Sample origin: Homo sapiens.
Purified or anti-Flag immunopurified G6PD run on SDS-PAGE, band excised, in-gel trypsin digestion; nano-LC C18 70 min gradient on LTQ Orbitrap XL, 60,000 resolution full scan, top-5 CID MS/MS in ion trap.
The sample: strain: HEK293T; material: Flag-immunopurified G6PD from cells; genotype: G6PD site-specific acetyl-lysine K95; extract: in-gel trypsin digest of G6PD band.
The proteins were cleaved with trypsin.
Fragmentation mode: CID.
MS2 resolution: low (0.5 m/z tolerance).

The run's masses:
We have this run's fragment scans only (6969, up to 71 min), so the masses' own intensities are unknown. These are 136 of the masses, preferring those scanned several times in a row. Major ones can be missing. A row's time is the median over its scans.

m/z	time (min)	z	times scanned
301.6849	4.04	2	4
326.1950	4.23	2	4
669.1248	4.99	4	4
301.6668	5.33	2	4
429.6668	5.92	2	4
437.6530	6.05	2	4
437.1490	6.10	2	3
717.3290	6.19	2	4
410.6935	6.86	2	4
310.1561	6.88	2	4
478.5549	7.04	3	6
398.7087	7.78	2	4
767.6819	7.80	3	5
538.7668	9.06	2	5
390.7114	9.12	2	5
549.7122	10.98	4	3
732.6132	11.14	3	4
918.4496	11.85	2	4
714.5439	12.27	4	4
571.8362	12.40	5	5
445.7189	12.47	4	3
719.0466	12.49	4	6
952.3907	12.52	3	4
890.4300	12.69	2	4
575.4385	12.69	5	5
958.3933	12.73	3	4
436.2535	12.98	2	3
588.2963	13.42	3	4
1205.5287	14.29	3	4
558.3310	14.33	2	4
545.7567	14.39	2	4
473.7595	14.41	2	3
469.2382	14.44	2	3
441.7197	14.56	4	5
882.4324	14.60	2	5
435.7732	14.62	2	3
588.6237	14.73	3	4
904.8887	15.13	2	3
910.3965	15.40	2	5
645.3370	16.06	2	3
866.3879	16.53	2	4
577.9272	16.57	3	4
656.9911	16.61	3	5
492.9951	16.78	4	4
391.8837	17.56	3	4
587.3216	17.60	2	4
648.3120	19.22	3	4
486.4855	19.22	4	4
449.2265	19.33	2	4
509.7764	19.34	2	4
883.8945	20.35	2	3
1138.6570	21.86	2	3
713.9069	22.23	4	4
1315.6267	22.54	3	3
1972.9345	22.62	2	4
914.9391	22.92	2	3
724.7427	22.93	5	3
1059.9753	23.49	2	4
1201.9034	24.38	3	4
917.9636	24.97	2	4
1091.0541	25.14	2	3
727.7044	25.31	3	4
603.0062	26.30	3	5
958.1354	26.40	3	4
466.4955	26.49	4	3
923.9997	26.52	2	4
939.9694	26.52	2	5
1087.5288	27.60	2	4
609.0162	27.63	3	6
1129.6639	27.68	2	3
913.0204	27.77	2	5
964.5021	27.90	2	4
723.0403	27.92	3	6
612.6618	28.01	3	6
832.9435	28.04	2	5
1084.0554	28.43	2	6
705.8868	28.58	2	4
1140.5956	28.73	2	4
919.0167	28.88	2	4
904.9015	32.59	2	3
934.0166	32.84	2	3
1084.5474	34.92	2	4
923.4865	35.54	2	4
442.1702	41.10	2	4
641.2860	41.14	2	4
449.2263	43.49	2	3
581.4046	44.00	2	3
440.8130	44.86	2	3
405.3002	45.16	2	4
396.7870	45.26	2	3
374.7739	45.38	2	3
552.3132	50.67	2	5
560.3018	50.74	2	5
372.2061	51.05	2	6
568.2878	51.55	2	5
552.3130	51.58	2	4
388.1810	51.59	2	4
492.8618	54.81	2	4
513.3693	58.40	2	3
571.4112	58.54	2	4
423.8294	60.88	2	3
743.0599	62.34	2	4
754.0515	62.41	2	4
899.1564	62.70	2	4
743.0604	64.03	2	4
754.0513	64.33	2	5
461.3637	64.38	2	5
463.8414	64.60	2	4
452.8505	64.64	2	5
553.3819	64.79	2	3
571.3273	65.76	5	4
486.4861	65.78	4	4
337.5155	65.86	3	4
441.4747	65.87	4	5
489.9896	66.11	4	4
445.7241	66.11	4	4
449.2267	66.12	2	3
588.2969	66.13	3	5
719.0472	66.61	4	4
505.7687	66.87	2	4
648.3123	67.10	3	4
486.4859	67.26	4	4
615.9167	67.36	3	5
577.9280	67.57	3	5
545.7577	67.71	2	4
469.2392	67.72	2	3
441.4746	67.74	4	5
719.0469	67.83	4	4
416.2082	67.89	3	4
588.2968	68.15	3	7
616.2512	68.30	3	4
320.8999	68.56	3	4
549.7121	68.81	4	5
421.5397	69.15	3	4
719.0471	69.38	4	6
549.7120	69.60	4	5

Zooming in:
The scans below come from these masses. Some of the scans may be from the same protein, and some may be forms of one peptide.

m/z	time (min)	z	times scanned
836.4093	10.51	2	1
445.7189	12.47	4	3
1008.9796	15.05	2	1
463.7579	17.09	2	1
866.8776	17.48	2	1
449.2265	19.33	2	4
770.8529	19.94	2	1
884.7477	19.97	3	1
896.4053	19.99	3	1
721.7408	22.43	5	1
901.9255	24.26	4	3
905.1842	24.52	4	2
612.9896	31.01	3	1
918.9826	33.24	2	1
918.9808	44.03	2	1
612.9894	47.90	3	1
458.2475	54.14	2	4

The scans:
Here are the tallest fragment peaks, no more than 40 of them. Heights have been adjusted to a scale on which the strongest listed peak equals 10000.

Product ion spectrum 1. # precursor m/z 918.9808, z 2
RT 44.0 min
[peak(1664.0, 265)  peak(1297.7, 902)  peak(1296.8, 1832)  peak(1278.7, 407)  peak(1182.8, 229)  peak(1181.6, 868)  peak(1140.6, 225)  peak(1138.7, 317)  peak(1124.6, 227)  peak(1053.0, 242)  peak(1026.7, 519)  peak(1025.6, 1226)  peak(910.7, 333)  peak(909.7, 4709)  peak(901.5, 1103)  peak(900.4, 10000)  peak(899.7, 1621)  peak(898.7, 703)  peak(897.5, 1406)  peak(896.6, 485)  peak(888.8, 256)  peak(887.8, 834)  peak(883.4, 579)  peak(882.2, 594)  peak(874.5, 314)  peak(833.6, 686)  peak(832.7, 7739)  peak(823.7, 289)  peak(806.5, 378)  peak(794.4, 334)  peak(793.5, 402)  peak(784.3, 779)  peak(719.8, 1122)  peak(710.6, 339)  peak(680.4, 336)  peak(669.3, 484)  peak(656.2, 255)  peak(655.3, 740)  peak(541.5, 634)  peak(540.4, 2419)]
Identified fragments: 540.4 = y4+ | 655.3 = y5+ +D | 784.3 = y6+ +E | 897.5 = y7+ +L | 1025.6 = y8+ +K | 1138.7 = y9+ +L | 719.8 = y11++ +EK[Acetyl] | 1664.0 = y13+ +PE | 832.7 = y13++ | 1181.6 = b10+ | 1296.8 = b11+ +D | 710.6 = y11-H2O++ | 680.4 = b6-H2O+ | 793.5 = b7-H2O+ | 1278.7 = b11-H2O+ | 909.7 = precursor-H2O++ | 541.5 = y4+ isotope | 656.2 = y5+ isotope | 1026.7 = y8+ isotope | 1182.8 = b10+ isotope | 1297.7 = b11+ isotope
Top hit: ATPEEK[Acetyl]LKLEDFFAR as its M+1 isotope
ID confidence: near certain, 99%
Could also be: none

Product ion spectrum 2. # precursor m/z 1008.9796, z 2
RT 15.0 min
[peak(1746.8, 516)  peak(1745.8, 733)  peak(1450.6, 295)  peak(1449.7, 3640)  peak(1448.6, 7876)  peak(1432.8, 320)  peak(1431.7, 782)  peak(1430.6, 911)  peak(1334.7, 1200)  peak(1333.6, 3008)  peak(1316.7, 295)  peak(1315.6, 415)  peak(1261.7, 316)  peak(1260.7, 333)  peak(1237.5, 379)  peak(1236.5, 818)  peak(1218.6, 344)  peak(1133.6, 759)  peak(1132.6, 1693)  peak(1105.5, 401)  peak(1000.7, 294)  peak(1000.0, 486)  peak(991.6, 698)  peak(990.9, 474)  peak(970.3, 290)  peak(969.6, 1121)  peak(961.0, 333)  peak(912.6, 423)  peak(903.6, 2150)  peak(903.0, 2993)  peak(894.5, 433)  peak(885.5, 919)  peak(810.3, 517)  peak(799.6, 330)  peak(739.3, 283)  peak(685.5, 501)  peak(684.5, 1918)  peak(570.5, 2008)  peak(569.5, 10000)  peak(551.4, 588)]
Identified fragments: 569.5 = y5+ | 684.5 = y6+ +D | 799.6 = y7+ +D | 912.6 = y8+ +L | 1132.6 = y10+ +GY | 1260.7 = y11+ +K | 903.0 = y17++ | 885.5 = b9+ | 1105.5 = b11+ +GY | 1218.6 = b12+ +L | 1333.6 = b13+ +D | 1448.6 = b14+ +D | 1745.8 = b17+ +PTV | 551.4 = y5-H2O+ | 894.5 = y8-H2O+ | 739.3 = b8-H2O+ | 1315.6 = b13-H2O+ | 1430.6 = b14-H2O+ | 1000.0 = precursor-H2O++ | 570.5 = y5+ isotope | 685.5 = y6+ isotope | 1133.6 = y10+ isotope | 1261.7 = y11+ isotope | 1334.7 = b13+ isotope | 1449.7 = b14+ isotope | 1746.8 = b17+ isotope
Top hit: PDGEGEATKGYLDDPTVPR
ID confidence: near certain, 99%
Could also be: none

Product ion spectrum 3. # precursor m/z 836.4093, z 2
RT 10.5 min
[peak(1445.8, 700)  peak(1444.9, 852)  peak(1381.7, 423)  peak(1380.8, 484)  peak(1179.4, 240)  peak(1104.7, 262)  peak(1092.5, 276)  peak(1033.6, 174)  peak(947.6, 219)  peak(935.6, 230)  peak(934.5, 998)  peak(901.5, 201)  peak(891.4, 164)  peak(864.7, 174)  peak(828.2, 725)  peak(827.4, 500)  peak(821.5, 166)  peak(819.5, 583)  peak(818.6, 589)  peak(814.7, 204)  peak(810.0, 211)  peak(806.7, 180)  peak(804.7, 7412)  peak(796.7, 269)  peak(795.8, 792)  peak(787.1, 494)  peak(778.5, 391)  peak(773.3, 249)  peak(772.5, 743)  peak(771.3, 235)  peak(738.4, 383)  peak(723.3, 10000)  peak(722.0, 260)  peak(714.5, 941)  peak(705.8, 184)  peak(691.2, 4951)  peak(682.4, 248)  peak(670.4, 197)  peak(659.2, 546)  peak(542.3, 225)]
Identified fragments: 542.3 = y4+ | 670.4 = y5+ +K | 771.3 = y6+ +T | 934.5 = y7+ +Y | 1104.7 = y9+ +AV | 1444.9 = y12+ +PNE | 723.3 = y12++ | 787.1 = y13++ +Q | 738.4 = b7+ | 901.5 = b8+ +Y | 935.6 = y7+ isotope | 1445.8 = y12+ isotope
Top hit: VQPNEAVYTKM[Oxidation]M[Oxidation]TK
ID confidence: near certain, 99%
Could also be: none

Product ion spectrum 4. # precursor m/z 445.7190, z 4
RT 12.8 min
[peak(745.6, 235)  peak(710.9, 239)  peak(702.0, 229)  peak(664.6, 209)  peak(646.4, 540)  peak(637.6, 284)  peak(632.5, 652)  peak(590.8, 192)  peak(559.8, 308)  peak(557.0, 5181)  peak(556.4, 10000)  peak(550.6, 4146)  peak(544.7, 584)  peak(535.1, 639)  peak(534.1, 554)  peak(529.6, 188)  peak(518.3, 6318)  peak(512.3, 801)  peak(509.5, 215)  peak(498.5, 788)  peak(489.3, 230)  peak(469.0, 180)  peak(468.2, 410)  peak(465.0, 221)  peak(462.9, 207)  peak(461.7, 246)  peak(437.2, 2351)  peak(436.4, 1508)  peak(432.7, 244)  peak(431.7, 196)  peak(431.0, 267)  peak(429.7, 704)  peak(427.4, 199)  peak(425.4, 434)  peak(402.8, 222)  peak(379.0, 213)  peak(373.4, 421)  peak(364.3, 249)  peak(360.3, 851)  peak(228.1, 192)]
Identified fragments: 360.3 = y3+ +ANR | 632.5 = y6+ +GSQ | 498.5 = y9++ +LHL | 556.4 = y15+++ | 228.1 = b2+ +LN | 518.3 = b9++ | 710.9 = b13++ | 512.3 = y14-H2O+++
Top hit: LNSHM[Oxidation]N[Deamidated]ALHLGSQANR
ID confidence: toss-up, 50%
Could also be: LN[Deamidated]SHM[Oxidation]NALHLGSQANR [long shot, 35%]; LNSHM[Oxidation]NALHLGSQ[Deamidated]ANR [long shot, 5%]

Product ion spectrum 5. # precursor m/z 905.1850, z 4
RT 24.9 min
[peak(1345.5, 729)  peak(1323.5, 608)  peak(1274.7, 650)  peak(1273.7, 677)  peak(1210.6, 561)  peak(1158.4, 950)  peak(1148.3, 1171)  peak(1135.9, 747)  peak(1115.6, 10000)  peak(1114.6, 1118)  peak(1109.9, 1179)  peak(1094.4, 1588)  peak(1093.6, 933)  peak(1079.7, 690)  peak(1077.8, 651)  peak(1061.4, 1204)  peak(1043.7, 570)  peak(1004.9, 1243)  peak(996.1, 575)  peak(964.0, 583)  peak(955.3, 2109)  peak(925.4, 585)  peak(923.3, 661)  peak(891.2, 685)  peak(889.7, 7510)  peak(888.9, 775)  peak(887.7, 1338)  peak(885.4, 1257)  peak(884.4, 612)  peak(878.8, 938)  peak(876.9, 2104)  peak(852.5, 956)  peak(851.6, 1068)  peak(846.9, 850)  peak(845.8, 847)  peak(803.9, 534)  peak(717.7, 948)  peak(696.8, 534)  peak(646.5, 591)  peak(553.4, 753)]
Identified fragments: 646.5 = y5+ | 717.7 = y13++ | 845.8 = y15++ +EK | 955.3 = y17++ +AM[Oxidation] | 1148.3 = y20++ +C[Propionamide]LV | 889.7 = y23+++ +QML | 1079.7 = b9+ | 1210.6 = b10+ +M | 1323.5 = b11+ +L | 891.2 = b15++ | 1061.4 = y19++ or b9-H2O+
Top hit: DVMQNHLLQMLC[Propionamide]LVAM[Oxidation]EKPASTNSDDVRDEK
ID confidence: toss-up, 40%
Could also be: none

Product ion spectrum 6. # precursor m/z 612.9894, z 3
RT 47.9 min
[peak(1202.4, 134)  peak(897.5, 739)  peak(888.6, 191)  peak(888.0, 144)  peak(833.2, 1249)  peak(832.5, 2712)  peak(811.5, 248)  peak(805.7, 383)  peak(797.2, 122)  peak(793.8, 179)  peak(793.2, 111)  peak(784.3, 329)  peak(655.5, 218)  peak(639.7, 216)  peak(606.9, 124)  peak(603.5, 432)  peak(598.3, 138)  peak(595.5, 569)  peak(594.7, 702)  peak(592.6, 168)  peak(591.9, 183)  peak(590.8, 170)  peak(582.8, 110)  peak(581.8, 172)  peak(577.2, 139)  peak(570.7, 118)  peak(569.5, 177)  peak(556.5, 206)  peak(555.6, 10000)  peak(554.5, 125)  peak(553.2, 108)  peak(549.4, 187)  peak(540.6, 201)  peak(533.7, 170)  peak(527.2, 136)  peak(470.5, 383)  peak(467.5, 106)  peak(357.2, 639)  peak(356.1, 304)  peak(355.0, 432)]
Identified fragments: 540.6 = y4+ | 655.5 = y5+ +D | 897.5 = y7+ +LE | 832.5 = y13++ | 555.6 = y13+++ | 811.5 = b7+ | 470.5 = b8++ +K
Top hit: ATPEEK[Acetyl]LKLEDFFAR as its M+1 isotope
ID confidence: toss-up, 55%
Could also be: ATPEEKLK[Acetyl]LEDFFAR as its M+1 isotope [toss-up, 40%]

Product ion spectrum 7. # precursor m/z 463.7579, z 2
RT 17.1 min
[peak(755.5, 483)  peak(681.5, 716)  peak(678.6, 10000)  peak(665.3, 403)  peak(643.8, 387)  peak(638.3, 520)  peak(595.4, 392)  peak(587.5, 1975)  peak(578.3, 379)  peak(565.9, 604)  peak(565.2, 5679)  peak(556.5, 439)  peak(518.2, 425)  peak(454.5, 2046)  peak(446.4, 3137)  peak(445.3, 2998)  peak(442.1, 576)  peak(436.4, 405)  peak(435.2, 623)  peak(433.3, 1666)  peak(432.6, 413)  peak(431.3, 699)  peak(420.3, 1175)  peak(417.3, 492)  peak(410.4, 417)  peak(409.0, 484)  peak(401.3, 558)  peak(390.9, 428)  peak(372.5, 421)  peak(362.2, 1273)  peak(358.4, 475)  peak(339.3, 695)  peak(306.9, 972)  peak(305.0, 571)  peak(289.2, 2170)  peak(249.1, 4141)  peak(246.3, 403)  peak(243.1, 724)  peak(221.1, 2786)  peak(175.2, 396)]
Identified fragments: 175.2 = y1+ +R | 246.3 = y2+ +A | 565.2 = y5+ +VGY | 678.6 = y6+ +I | 249.1 = b2+ +TF | 362.2 = b3+ +I | 518.2 = b5+ +VG | 681.5 = b6+ +Y | 221.1 = a2+ | 433.3 = a4+
Top hit: TFIVGYAR
ID confidence: very likely, 95%
Could also be: none

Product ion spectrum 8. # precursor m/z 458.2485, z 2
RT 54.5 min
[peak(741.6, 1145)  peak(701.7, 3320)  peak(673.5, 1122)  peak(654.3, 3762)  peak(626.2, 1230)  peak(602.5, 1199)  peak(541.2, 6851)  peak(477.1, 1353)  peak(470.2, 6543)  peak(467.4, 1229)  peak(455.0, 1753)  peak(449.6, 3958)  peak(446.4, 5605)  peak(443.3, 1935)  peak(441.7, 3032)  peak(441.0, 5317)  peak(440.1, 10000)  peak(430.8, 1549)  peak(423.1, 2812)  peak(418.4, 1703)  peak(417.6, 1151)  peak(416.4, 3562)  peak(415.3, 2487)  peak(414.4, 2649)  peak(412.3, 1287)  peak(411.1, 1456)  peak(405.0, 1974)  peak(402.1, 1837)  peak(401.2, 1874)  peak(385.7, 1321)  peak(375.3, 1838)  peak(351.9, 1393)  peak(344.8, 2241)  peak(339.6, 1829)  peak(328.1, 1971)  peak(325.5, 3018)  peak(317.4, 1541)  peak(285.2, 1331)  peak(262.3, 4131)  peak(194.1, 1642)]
Identified fragments: 262.3 = y2+ +DK | 375.3 = y3+ +L | 446.4 = y4+ +A | 328.1 = b4+ | 470.2 = b6+ +AA | 541.2 = b7+ +A | 654.3 = b8+ +L | 449.6 = precursor-H2O++
Top hit: ANAAAAALDK
ID confidence: toss-up, 60%
Could also be: NSLPELSR [long shot, 5%]

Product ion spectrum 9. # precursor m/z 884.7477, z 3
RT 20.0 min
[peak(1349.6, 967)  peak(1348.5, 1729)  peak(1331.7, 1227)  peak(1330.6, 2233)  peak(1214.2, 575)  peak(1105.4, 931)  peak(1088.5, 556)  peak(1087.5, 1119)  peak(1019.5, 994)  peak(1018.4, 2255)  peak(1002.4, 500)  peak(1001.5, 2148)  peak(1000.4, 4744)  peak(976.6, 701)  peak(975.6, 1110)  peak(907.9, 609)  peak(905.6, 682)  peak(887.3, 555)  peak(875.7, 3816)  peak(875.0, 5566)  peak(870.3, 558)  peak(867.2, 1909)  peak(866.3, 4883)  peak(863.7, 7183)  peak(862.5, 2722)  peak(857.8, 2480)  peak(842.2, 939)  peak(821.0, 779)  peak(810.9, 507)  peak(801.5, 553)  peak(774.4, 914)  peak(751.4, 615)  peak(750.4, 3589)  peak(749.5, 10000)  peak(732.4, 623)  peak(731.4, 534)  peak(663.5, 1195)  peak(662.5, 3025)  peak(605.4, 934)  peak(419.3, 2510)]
Identified fragments: none made
Top hit: none found

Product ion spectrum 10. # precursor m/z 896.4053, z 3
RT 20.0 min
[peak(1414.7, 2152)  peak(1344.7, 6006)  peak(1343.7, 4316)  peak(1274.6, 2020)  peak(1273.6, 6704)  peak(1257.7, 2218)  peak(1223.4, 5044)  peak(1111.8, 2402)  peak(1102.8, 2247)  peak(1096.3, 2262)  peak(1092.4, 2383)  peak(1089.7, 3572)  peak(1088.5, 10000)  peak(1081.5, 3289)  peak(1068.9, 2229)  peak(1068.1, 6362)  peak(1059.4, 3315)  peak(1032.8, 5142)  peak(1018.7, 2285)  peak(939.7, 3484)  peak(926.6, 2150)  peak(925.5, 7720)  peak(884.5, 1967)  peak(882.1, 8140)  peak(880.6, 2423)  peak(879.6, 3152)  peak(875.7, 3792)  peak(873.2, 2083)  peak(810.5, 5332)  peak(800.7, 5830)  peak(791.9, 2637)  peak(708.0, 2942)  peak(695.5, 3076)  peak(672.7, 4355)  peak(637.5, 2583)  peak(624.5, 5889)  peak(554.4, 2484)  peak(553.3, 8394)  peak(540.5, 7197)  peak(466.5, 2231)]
Identified fragments: 466.5 = y3+ +YQR | 553.3 = y4+ +S | 624.5 = y5+ +A | 695.5 = y6+ +A | 810.5 = y7+ +D | 925.5 = y8+ +D | 1088.5 = y9+ +Y | 1273.6 = y11+ +GQ | 637.5 = y11++ | 1344.7 = y12+ +A | 1018.7 = y18++ | 1092.4 = y19++ +F | 1223.4 = y21++ +DF | 879.6 = b7+ | 1081.5 = b9+ +N[Deamidated]S | 1343.7 = b11+ +YV | 1414.7 = b12+ +A | 708.0 = b12++ | 800.7 = b14++ +GQ | 882.1 = b15++ +Y | 939.7 = b16++ +D | 1032.8 = b18++ +DA | 1068.1 = b19++ +A | 1111.8 = b20++ +S | 873.2 = b15-H2O++ | 1102.8 = b20-H2O++ | 672.7 = b11++ or y12++ | 791.9 = b14-H2O++ or b14-NH3++ | 554.4 = y4+ isotope | 926.6 = y8+ isotope | 1089.7 = y9+ isotope | 1274.6 = y11+ isotope
Top hit: LEDFFARN[Deamidated]SYVAGQYDDAASYQR
ID confidence: likely, 80%
Could also be: LEDFFAR[Deamidated]NSYVAGQYDDAASYQR [long shot, 15%]

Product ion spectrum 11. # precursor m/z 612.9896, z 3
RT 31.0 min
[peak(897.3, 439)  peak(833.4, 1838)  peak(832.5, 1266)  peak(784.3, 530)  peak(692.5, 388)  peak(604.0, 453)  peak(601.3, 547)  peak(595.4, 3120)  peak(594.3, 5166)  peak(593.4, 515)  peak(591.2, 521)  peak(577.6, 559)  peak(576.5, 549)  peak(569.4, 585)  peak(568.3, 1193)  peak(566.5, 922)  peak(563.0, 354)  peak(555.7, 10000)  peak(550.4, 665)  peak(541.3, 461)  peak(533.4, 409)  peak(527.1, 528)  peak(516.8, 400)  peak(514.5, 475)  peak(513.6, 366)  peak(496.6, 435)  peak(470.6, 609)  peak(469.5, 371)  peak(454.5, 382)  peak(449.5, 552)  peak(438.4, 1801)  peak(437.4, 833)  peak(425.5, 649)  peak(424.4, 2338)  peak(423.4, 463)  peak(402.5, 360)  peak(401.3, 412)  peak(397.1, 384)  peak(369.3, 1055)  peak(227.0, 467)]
Identified fragments: 897.3 = y7+ | 449.5 = y7++ | 832.5 = y13++ | 555.7 = y13+++
Top hit: ATPEEK[Acetyl]LKLEDFFAR as its M+1 isotope
ID confidence: long shot, 25%
Could also be: ATPEEKLK[Acetyl]LEDFFAR as its M+1 isotope [long shot, 15%]

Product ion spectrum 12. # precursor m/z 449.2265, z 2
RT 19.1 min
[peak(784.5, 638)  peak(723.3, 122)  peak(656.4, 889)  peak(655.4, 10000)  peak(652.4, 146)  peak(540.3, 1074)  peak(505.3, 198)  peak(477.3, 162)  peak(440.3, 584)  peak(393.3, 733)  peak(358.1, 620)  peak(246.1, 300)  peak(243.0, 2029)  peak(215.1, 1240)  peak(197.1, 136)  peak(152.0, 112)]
Identified fragments: 246.1 = y2+ +AR | 393.3 = y3+ +F | 540.3 = y4+ +F | 655.4 = y5+ +D | 784.5 = y6+ +E | 243.0 = b2+ +LE | 358.1 = b3+ +D | 505.3 = b4+ +F | 652.4 = b5+ +F | 723.3 = b6+ +A | 215.1 = a2+ | 440.3 = precursor-H2O++ | 656.4 = y5+ isotope
Top hit: LEDFFAR
ID confidence: near certain, 99%
Could also be: none

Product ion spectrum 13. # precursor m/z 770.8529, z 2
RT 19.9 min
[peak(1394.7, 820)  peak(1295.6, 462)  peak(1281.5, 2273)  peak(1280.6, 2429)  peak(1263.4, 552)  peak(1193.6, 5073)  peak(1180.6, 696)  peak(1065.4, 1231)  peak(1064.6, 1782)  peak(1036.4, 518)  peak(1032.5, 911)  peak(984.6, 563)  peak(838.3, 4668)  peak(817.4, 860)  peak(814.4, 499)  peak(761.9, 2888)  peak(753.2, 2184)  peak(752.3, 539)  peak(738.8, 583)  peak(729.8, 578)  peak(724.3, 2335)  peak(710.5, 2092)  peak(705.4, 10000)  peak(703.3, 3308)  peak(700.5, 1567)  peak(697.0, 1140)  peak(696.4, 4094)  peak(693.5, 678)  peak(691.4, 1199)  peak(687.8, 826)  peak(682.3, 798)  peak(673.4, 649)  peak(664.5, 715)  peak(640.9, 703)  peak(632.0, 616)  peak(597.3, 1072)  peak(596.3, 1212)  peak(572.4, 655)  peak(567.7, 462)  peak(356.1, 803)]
Identified fragments: 703.3 = y6+ | 817.4 = y7+ +N | 724.3 = b6+ | 838.3 = b7+ +N | 1064.6 = b9+ +PE | 1193.6 = b10+ +E | 1280.6 = b11+ +S | 640.9 = b11++ | 705.4 = b12++ +E | 1394.7 = y12-H2O+ | 1263.4 = b11-NH3+ | 1036.4 = a9+ | 696.4 = b12-H2O++ or a6+ | 761.9 = precursor-H2O++ | 1065.4 = b9+ isotope | 1281.5 = b11+ isotope
Top hit: KPGM[Oxidation]FFNPEESEL
ID confidence: very likely, 85%
Could also be: KP[Oxidation]GMFFNPEESEL [long shot, 15%]

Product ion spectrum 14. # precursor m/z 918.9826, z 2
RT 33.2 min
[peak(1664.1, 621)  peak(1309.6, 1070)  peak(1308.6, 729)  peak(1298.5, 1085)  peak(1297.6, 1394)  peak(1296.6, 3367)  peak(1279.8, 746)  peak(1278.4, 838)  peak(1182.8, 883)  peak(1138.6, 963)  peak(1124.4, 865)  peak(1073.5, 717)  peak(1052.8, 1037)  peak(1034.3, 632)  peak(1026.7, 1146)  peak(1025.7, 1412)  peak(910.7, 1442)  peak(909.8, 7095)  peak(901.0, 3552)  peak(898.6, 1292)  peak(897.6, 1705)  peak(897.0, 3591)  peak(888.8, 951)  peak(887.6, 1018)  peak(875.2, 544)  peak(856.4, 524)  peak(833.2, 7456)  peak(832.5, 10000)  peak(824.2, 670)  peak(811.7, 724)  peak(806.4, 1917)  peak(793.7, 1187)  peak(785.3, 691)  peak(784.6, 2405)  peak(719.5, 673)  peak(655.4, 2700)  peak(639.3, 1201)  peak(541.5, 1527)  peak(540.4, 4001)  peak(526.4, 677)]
Identified fragments: 540.4 = y4+ | 655.4 = y5+ +D | 784.6 = y6+ +E | 897.6 = y7+ +L | 1025.7 = y8+ +K | 1138.6 = y9+ +L | 1308.6 = y10+ +K[Acetyl] | 719.5 = y11++ +E | 1664.1 = y13+ +PE | 832.5 = y13++ | 811.7 = b7+ | 1052.8 = b9+ +KL | 1296.6 = b11+ +ED | 1279.8 = b11-NH3+ | 909.8 = precursor-H2O++ | 541.5 = y4+ isotope | 1026.7 = y8+ isotope | 1297.6 = b11+ isotope
Top hit: ATPEEK[Acetyl]LKLEDFFAR as its M+1 isotope
ID confidence: near certain, 99%
Could also be: none

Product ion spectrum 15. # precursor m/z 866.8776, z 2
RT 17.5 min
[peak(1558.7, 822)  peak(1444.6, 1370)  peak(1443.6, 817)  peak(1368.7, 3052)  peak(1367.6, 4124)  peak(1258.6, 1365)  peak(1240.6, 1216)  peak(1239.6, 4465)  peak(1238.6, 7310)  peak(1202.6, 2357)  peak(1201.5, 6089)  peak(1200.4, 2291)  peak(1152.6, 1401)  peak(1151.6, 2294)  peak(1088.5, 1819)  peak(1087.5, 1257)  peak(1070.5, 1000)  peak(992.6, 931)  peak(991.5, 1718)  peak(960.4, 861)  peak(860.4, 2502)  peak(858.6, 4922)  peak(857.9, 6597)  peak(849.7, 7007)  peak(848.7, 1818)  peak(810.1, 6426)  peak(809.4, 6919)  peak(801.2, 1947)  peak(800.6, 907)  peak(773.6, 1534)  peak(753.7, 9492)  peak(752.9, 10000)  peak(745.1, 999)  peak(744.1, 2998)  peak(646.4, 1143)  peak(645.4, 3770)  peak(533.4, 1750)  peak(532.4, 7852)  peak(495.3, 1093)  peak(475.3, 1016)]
Identified fragments: 475.3 = y3+ +WNR | 532.4 = y4+ +G | 645.4 = y5+ +I | 773.6 = y6+ +Q | 860.4 = y7+ +S | 991.5 = y8+ +M | 1151.6 = y9+ +C[Carbamidomethyl] | 1238.6 = y10+ +S | 1367.6 = y11+ +E | 752.9 = y12++ +H | 809.4 = y13++ +I | 495.3 = b4+ | 960.4 = b8+ | 1088.5 = b9+ +Q | 1201.5 = b10+ +I | 1258.6 = b11+ +G | 1444.6 = b12+ +W | 1558.7 = b13+ +N | 744.1 = y12-H2O++ | 800.6 = y13-H2O++ | 1070.5 = b9-H2O+ | 857.9 = precursor-H2O++ | 533.4 = y4+ isotope | 646.4 = y5+ isotope | 992.6 = y8+ isotope | 1152.6 = y9+ isotope | 1202.6 = b10+ isotope | 1239.6 = y10+ isotope | 1368.7 = y11+ isotope
Top hit: N[Deamidated]IHESC[Carbamidomethyl]MSQIGWNR
ID confidence: near certain, 98%
Could also be: none

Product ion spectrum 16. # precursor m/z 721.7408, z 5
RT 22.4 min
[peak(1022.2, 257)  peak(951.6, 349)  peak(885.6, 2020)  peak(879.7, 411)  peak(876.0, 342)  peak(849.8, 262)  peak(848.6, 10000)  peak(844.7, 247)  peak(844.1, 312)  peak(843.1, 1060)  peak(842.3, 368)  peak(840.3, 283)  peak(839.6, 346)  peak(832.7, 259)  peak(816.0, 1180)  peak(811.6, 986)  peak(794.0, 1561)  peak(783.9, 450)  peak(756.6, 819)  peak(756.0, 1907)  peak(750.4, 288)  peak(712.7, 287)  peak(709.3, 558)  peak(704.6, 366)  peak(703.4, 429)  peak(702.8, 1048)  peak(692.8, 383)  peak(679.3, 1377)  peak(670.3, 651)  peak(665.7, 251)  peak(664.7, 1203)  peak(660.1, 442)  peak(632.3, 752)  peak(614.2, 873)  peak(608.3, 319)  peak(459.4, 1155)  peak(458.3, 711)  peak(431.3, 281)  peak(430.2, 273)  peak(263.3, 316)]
Identified fragments: none made
Top hit: unidentified

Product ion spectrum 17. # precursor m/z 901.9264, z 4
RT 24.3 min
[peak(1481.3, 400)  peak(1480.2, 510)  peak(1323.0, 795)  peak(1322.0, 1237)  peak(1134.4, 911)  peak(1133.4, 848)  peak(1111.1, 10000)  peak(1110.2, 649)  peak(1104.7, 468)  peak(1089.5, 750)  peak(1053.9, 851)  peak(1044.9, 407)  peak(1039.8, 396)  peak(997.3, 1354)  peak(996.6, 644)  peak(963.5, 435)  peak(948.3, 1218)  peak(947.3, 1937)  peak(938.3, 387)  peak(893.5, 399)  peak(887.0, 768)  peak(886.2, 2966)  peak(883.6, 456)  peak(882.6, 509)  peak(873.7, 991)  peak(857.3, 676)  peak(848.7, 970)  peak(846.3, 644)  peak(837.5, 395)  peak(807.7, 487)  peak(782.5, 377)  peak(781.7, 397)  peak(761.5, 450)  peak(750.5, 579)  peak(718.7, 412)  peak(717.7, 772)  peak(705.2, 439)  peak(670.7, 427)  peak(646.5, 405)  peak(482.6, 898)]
Identified fragments: 646.5 = y5+ | 761.5 = y6+ +D | 963.5 = y8+ +SD | 482.6 = y8++ | 846.3 = y15++ | 947.3 = y17++ +AM | 997.3 = y18++ +V | 1053.9 = y19++ +L | 1133.4 = y20++ +C[Carbamidomethyl] | 1134.4 = b19++ | 1322.0 = b23++ | 1480.2 = b26++ +SDD
Top hit: DVM[Oxidation]QNHLLQMLC[Carbamidomethyl]LVAMEKPASTN[Deamidated]SDDVRDEK
ID confidence: very likely, 85%
Could also be: none

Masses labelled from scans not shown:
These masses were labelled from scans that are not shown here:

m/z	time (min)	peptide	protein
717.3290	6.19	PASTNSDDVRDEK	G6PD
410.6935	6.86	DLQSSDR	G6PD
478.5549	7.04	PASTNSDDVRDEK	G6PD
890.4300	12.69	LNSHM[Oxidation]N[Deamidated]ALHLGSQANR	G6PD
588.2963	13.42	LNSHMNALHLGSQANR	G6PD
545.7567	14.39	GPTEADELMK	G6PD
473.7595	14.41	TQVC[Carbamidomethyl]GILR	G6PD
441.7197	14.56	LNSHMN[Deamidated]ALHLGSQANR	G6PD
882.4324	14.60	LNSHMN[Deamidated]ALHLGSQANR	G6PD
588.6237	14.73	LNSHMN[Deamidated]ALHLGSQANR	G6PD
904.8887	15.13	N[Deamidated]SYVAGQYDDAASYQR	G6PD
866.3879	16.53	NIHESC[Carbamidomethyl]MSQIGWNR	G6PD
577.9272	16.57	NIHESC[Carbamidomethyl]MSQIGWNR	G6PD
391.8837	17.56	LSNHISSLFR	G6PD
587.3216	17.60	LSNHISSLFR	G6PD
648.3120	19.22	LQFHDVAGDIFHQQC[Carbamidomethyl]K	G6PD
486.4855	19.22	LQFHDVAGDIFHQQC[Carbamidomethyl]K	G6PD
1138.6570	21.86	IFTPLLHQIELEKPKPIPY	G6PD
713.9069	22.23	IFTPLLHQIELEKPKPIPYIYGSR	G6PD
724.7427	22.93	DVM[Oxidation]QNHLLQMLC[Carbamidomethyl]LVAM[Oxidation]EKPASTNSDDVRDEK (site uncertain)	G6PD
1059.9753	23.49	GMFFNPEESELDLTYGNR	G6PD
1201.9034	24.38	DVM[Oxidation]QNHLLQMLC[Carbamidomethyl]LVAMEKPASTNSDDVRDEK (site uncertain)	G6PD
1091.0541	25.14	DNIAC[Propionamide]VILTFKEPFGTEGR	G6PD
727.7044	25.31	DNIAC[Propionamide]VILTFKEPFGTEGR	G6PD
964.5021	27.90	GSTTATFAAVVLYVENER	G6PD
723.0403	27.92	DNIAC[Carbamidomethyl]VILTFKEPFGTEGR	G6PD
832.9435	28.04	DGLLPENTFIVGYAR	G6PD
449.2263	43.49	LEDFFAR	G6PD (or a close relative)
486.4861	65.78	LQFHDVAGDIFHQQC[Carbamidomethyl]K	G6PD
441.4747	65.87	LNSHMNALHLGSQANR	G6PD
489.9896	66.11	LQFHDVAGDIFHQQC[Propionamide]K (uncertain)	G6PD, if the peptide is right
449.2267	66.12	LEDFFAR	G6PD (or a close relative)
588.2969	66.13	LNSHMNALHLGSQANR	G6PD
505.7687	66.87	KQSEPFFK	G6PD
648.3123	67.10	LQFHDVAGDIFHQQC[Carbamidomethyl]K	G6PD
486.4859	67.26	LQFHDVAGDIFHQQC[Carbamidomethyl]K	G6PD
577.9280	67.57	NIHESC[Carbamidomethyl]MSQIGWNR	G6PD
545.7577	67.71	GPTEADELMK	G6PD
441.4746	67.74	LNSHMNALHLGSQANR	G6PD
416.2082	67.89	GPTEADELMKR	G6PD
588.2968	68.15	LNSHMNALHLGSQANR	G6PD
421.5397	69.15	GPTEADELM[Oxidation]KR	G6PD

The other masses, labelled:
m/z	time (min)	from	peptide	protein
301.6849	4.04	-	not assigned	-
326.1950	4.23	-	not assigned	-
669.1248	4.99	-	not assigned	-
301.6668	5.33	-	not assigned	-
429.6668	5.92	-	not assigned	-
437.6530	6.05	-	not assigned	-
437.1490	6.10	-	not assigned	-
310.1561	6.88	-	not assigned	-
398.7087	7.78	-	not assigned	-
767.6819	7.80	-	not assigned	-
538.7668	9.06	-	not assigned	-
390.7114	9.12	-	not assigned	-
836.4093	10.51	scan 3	VQPNEAVYTKM[Oxidation]M[Oxidation]TK	G6PD
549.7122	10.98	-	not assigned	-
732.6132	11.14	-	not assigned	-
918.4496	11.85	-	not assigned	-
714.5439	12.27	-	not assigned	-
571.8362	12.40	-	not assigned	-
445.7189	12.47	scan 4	LNSHM[Oxidation]N[Deamidated]ALHLGSQANR (site uncertain)	G6PD
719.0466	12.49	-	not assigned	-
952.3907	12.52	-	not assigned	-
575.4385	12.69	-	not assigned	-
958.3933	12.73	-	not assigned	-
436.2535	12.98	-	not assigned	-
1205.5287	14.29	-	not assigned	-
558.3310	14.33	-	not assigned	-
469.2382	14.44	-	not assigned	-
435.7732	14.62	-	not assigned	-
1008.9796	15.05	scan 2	PDGEGEATKGYLDDPTVPR	G6PD
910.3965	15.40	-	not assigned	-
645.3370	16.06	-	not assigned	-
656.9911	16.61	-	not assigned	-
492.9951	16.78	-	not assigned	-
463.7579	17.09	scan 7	TFIVGYAR	G6PD
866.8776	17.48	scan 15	N[Deamidated]IHESC[Carbamidomethyl]MSQIGWNR	G6PD
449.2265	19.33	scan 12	LEDFFAR	G6PD (or a close relative)
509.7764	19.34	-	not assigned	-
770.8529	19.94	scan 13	KPGM[Oxidation]FFNPEESEL (site uncertain)	G6PD
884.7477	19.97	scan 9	not assigned	-
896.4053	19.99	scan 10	LEDFFARN[Deamidated]SYVAGQYDDAASYQR (site uncertain)	G6PD
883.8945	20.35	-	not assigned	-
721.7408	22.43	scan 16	not assigned	-
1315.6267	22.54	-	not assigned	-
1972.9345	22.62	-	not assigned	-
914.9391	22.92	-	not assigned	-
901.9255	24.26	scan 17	DVM[Oxidation]QNHLLQMLC[Carbamidomethyl]LVAMEKPASTN[Deamidated]SDDVRDEK	G6PD
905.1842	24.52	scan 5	DVMQNHLLQMLC[Propionamide]LVAM[Oxidation]EKPASTNSDDVRDEK (only a guess)	G6PD, if the peptide is right
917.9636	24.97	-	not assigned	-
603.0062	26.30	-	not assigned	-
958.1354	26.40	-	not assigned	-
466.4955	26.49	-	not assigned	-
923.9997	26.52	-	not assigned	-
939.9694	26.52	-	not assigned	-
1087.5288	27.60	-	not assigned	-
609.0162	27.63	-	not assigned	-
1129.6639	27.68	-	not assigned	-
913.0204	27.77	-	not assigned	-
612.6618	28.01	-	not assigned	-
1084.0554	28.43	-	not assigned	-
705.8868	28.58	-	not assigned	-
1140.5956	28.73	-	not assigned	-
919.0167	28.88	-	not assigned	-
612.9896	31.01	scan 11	ATPEEK[Acetyl]LKLEDFFAR as its M+1 isotope (only a guess)	G6PD, if the peptide is right
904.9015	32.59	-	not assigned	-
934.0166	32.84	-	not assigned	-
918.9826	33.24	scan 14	ATPEEK[Acetyl]LKLEDFFAR as its M+1 isotope	G6PD
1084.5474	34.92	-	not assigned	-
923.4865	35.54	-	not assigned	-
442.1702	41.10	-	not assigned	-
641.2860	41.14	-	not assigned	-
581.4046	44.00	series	probably a PEG-type polymer or detergent, one of a series with steps of C2H4O	-
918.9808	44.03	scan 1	ATPEEK[Acetyl]LKLEDFFAR as its M+1 isotope	G6PD
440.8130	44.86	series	probably a PEG-type polymer or detergent, one of a series with steps of C2H4O	-
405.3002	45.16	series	probably a PEG-type polymer or detergent, one of a series with steps of C2H4O	-
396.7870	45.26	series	probably a PEG-type polymer or detergent, one of a series with steps of C2H4O	-
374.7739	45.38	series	probably a PEG-type polymer or detergent, one of a series with steps of C2H4O	-
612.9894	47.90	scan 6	ATPEEK[Acetyl]LKLEDFFAR as its M+1 isotope (site uncertain)	G6PD
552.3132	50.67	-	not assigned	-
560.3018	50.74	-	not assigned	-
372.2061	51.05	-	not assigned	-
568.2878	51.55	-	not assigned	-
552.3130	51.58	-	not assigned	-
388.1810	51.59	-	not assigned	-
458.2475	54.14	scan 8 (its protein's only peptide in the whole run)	ANAAAAALDK (uncertain)	MYH16, if the peptide is right (rests on one peptide)
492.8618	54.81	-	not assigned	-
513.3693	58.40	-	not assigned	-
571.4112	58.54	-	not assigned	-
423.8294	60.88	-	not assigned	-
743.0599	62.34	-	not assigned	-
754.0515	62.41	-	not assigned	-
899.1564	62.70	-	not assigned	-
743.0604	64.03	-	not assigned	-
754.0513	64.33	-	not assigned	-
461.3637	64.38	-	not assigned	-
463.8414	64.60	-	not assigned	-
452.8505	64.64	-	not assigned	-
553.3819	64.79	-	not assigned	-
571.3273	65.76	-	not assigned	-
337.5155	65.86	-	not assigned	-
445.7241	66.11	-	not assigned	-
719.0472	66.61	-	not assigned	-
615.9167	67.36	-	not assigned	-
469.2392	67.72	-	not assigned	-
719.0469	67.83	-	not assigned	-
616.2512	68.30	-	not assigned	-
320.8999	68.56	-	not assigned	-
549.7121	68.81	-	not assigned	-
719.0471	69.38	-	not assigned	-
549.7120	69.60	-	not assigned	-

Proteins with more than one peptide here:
- Scans 1, 2, 3, 4, 6, 7, 10, 12, 13, 14, 15 and 17: 10 peptides of Glucose-6-phosphate 1-dehydrogenase (G6PD, P11413). These scans cover residues 65-72, 90-136, 153-166, 258-288, 312-330 and 394-420 of its 515 residues. 1 of the peptides could also come from a close relative. Scans 5 and 11 may belong here too.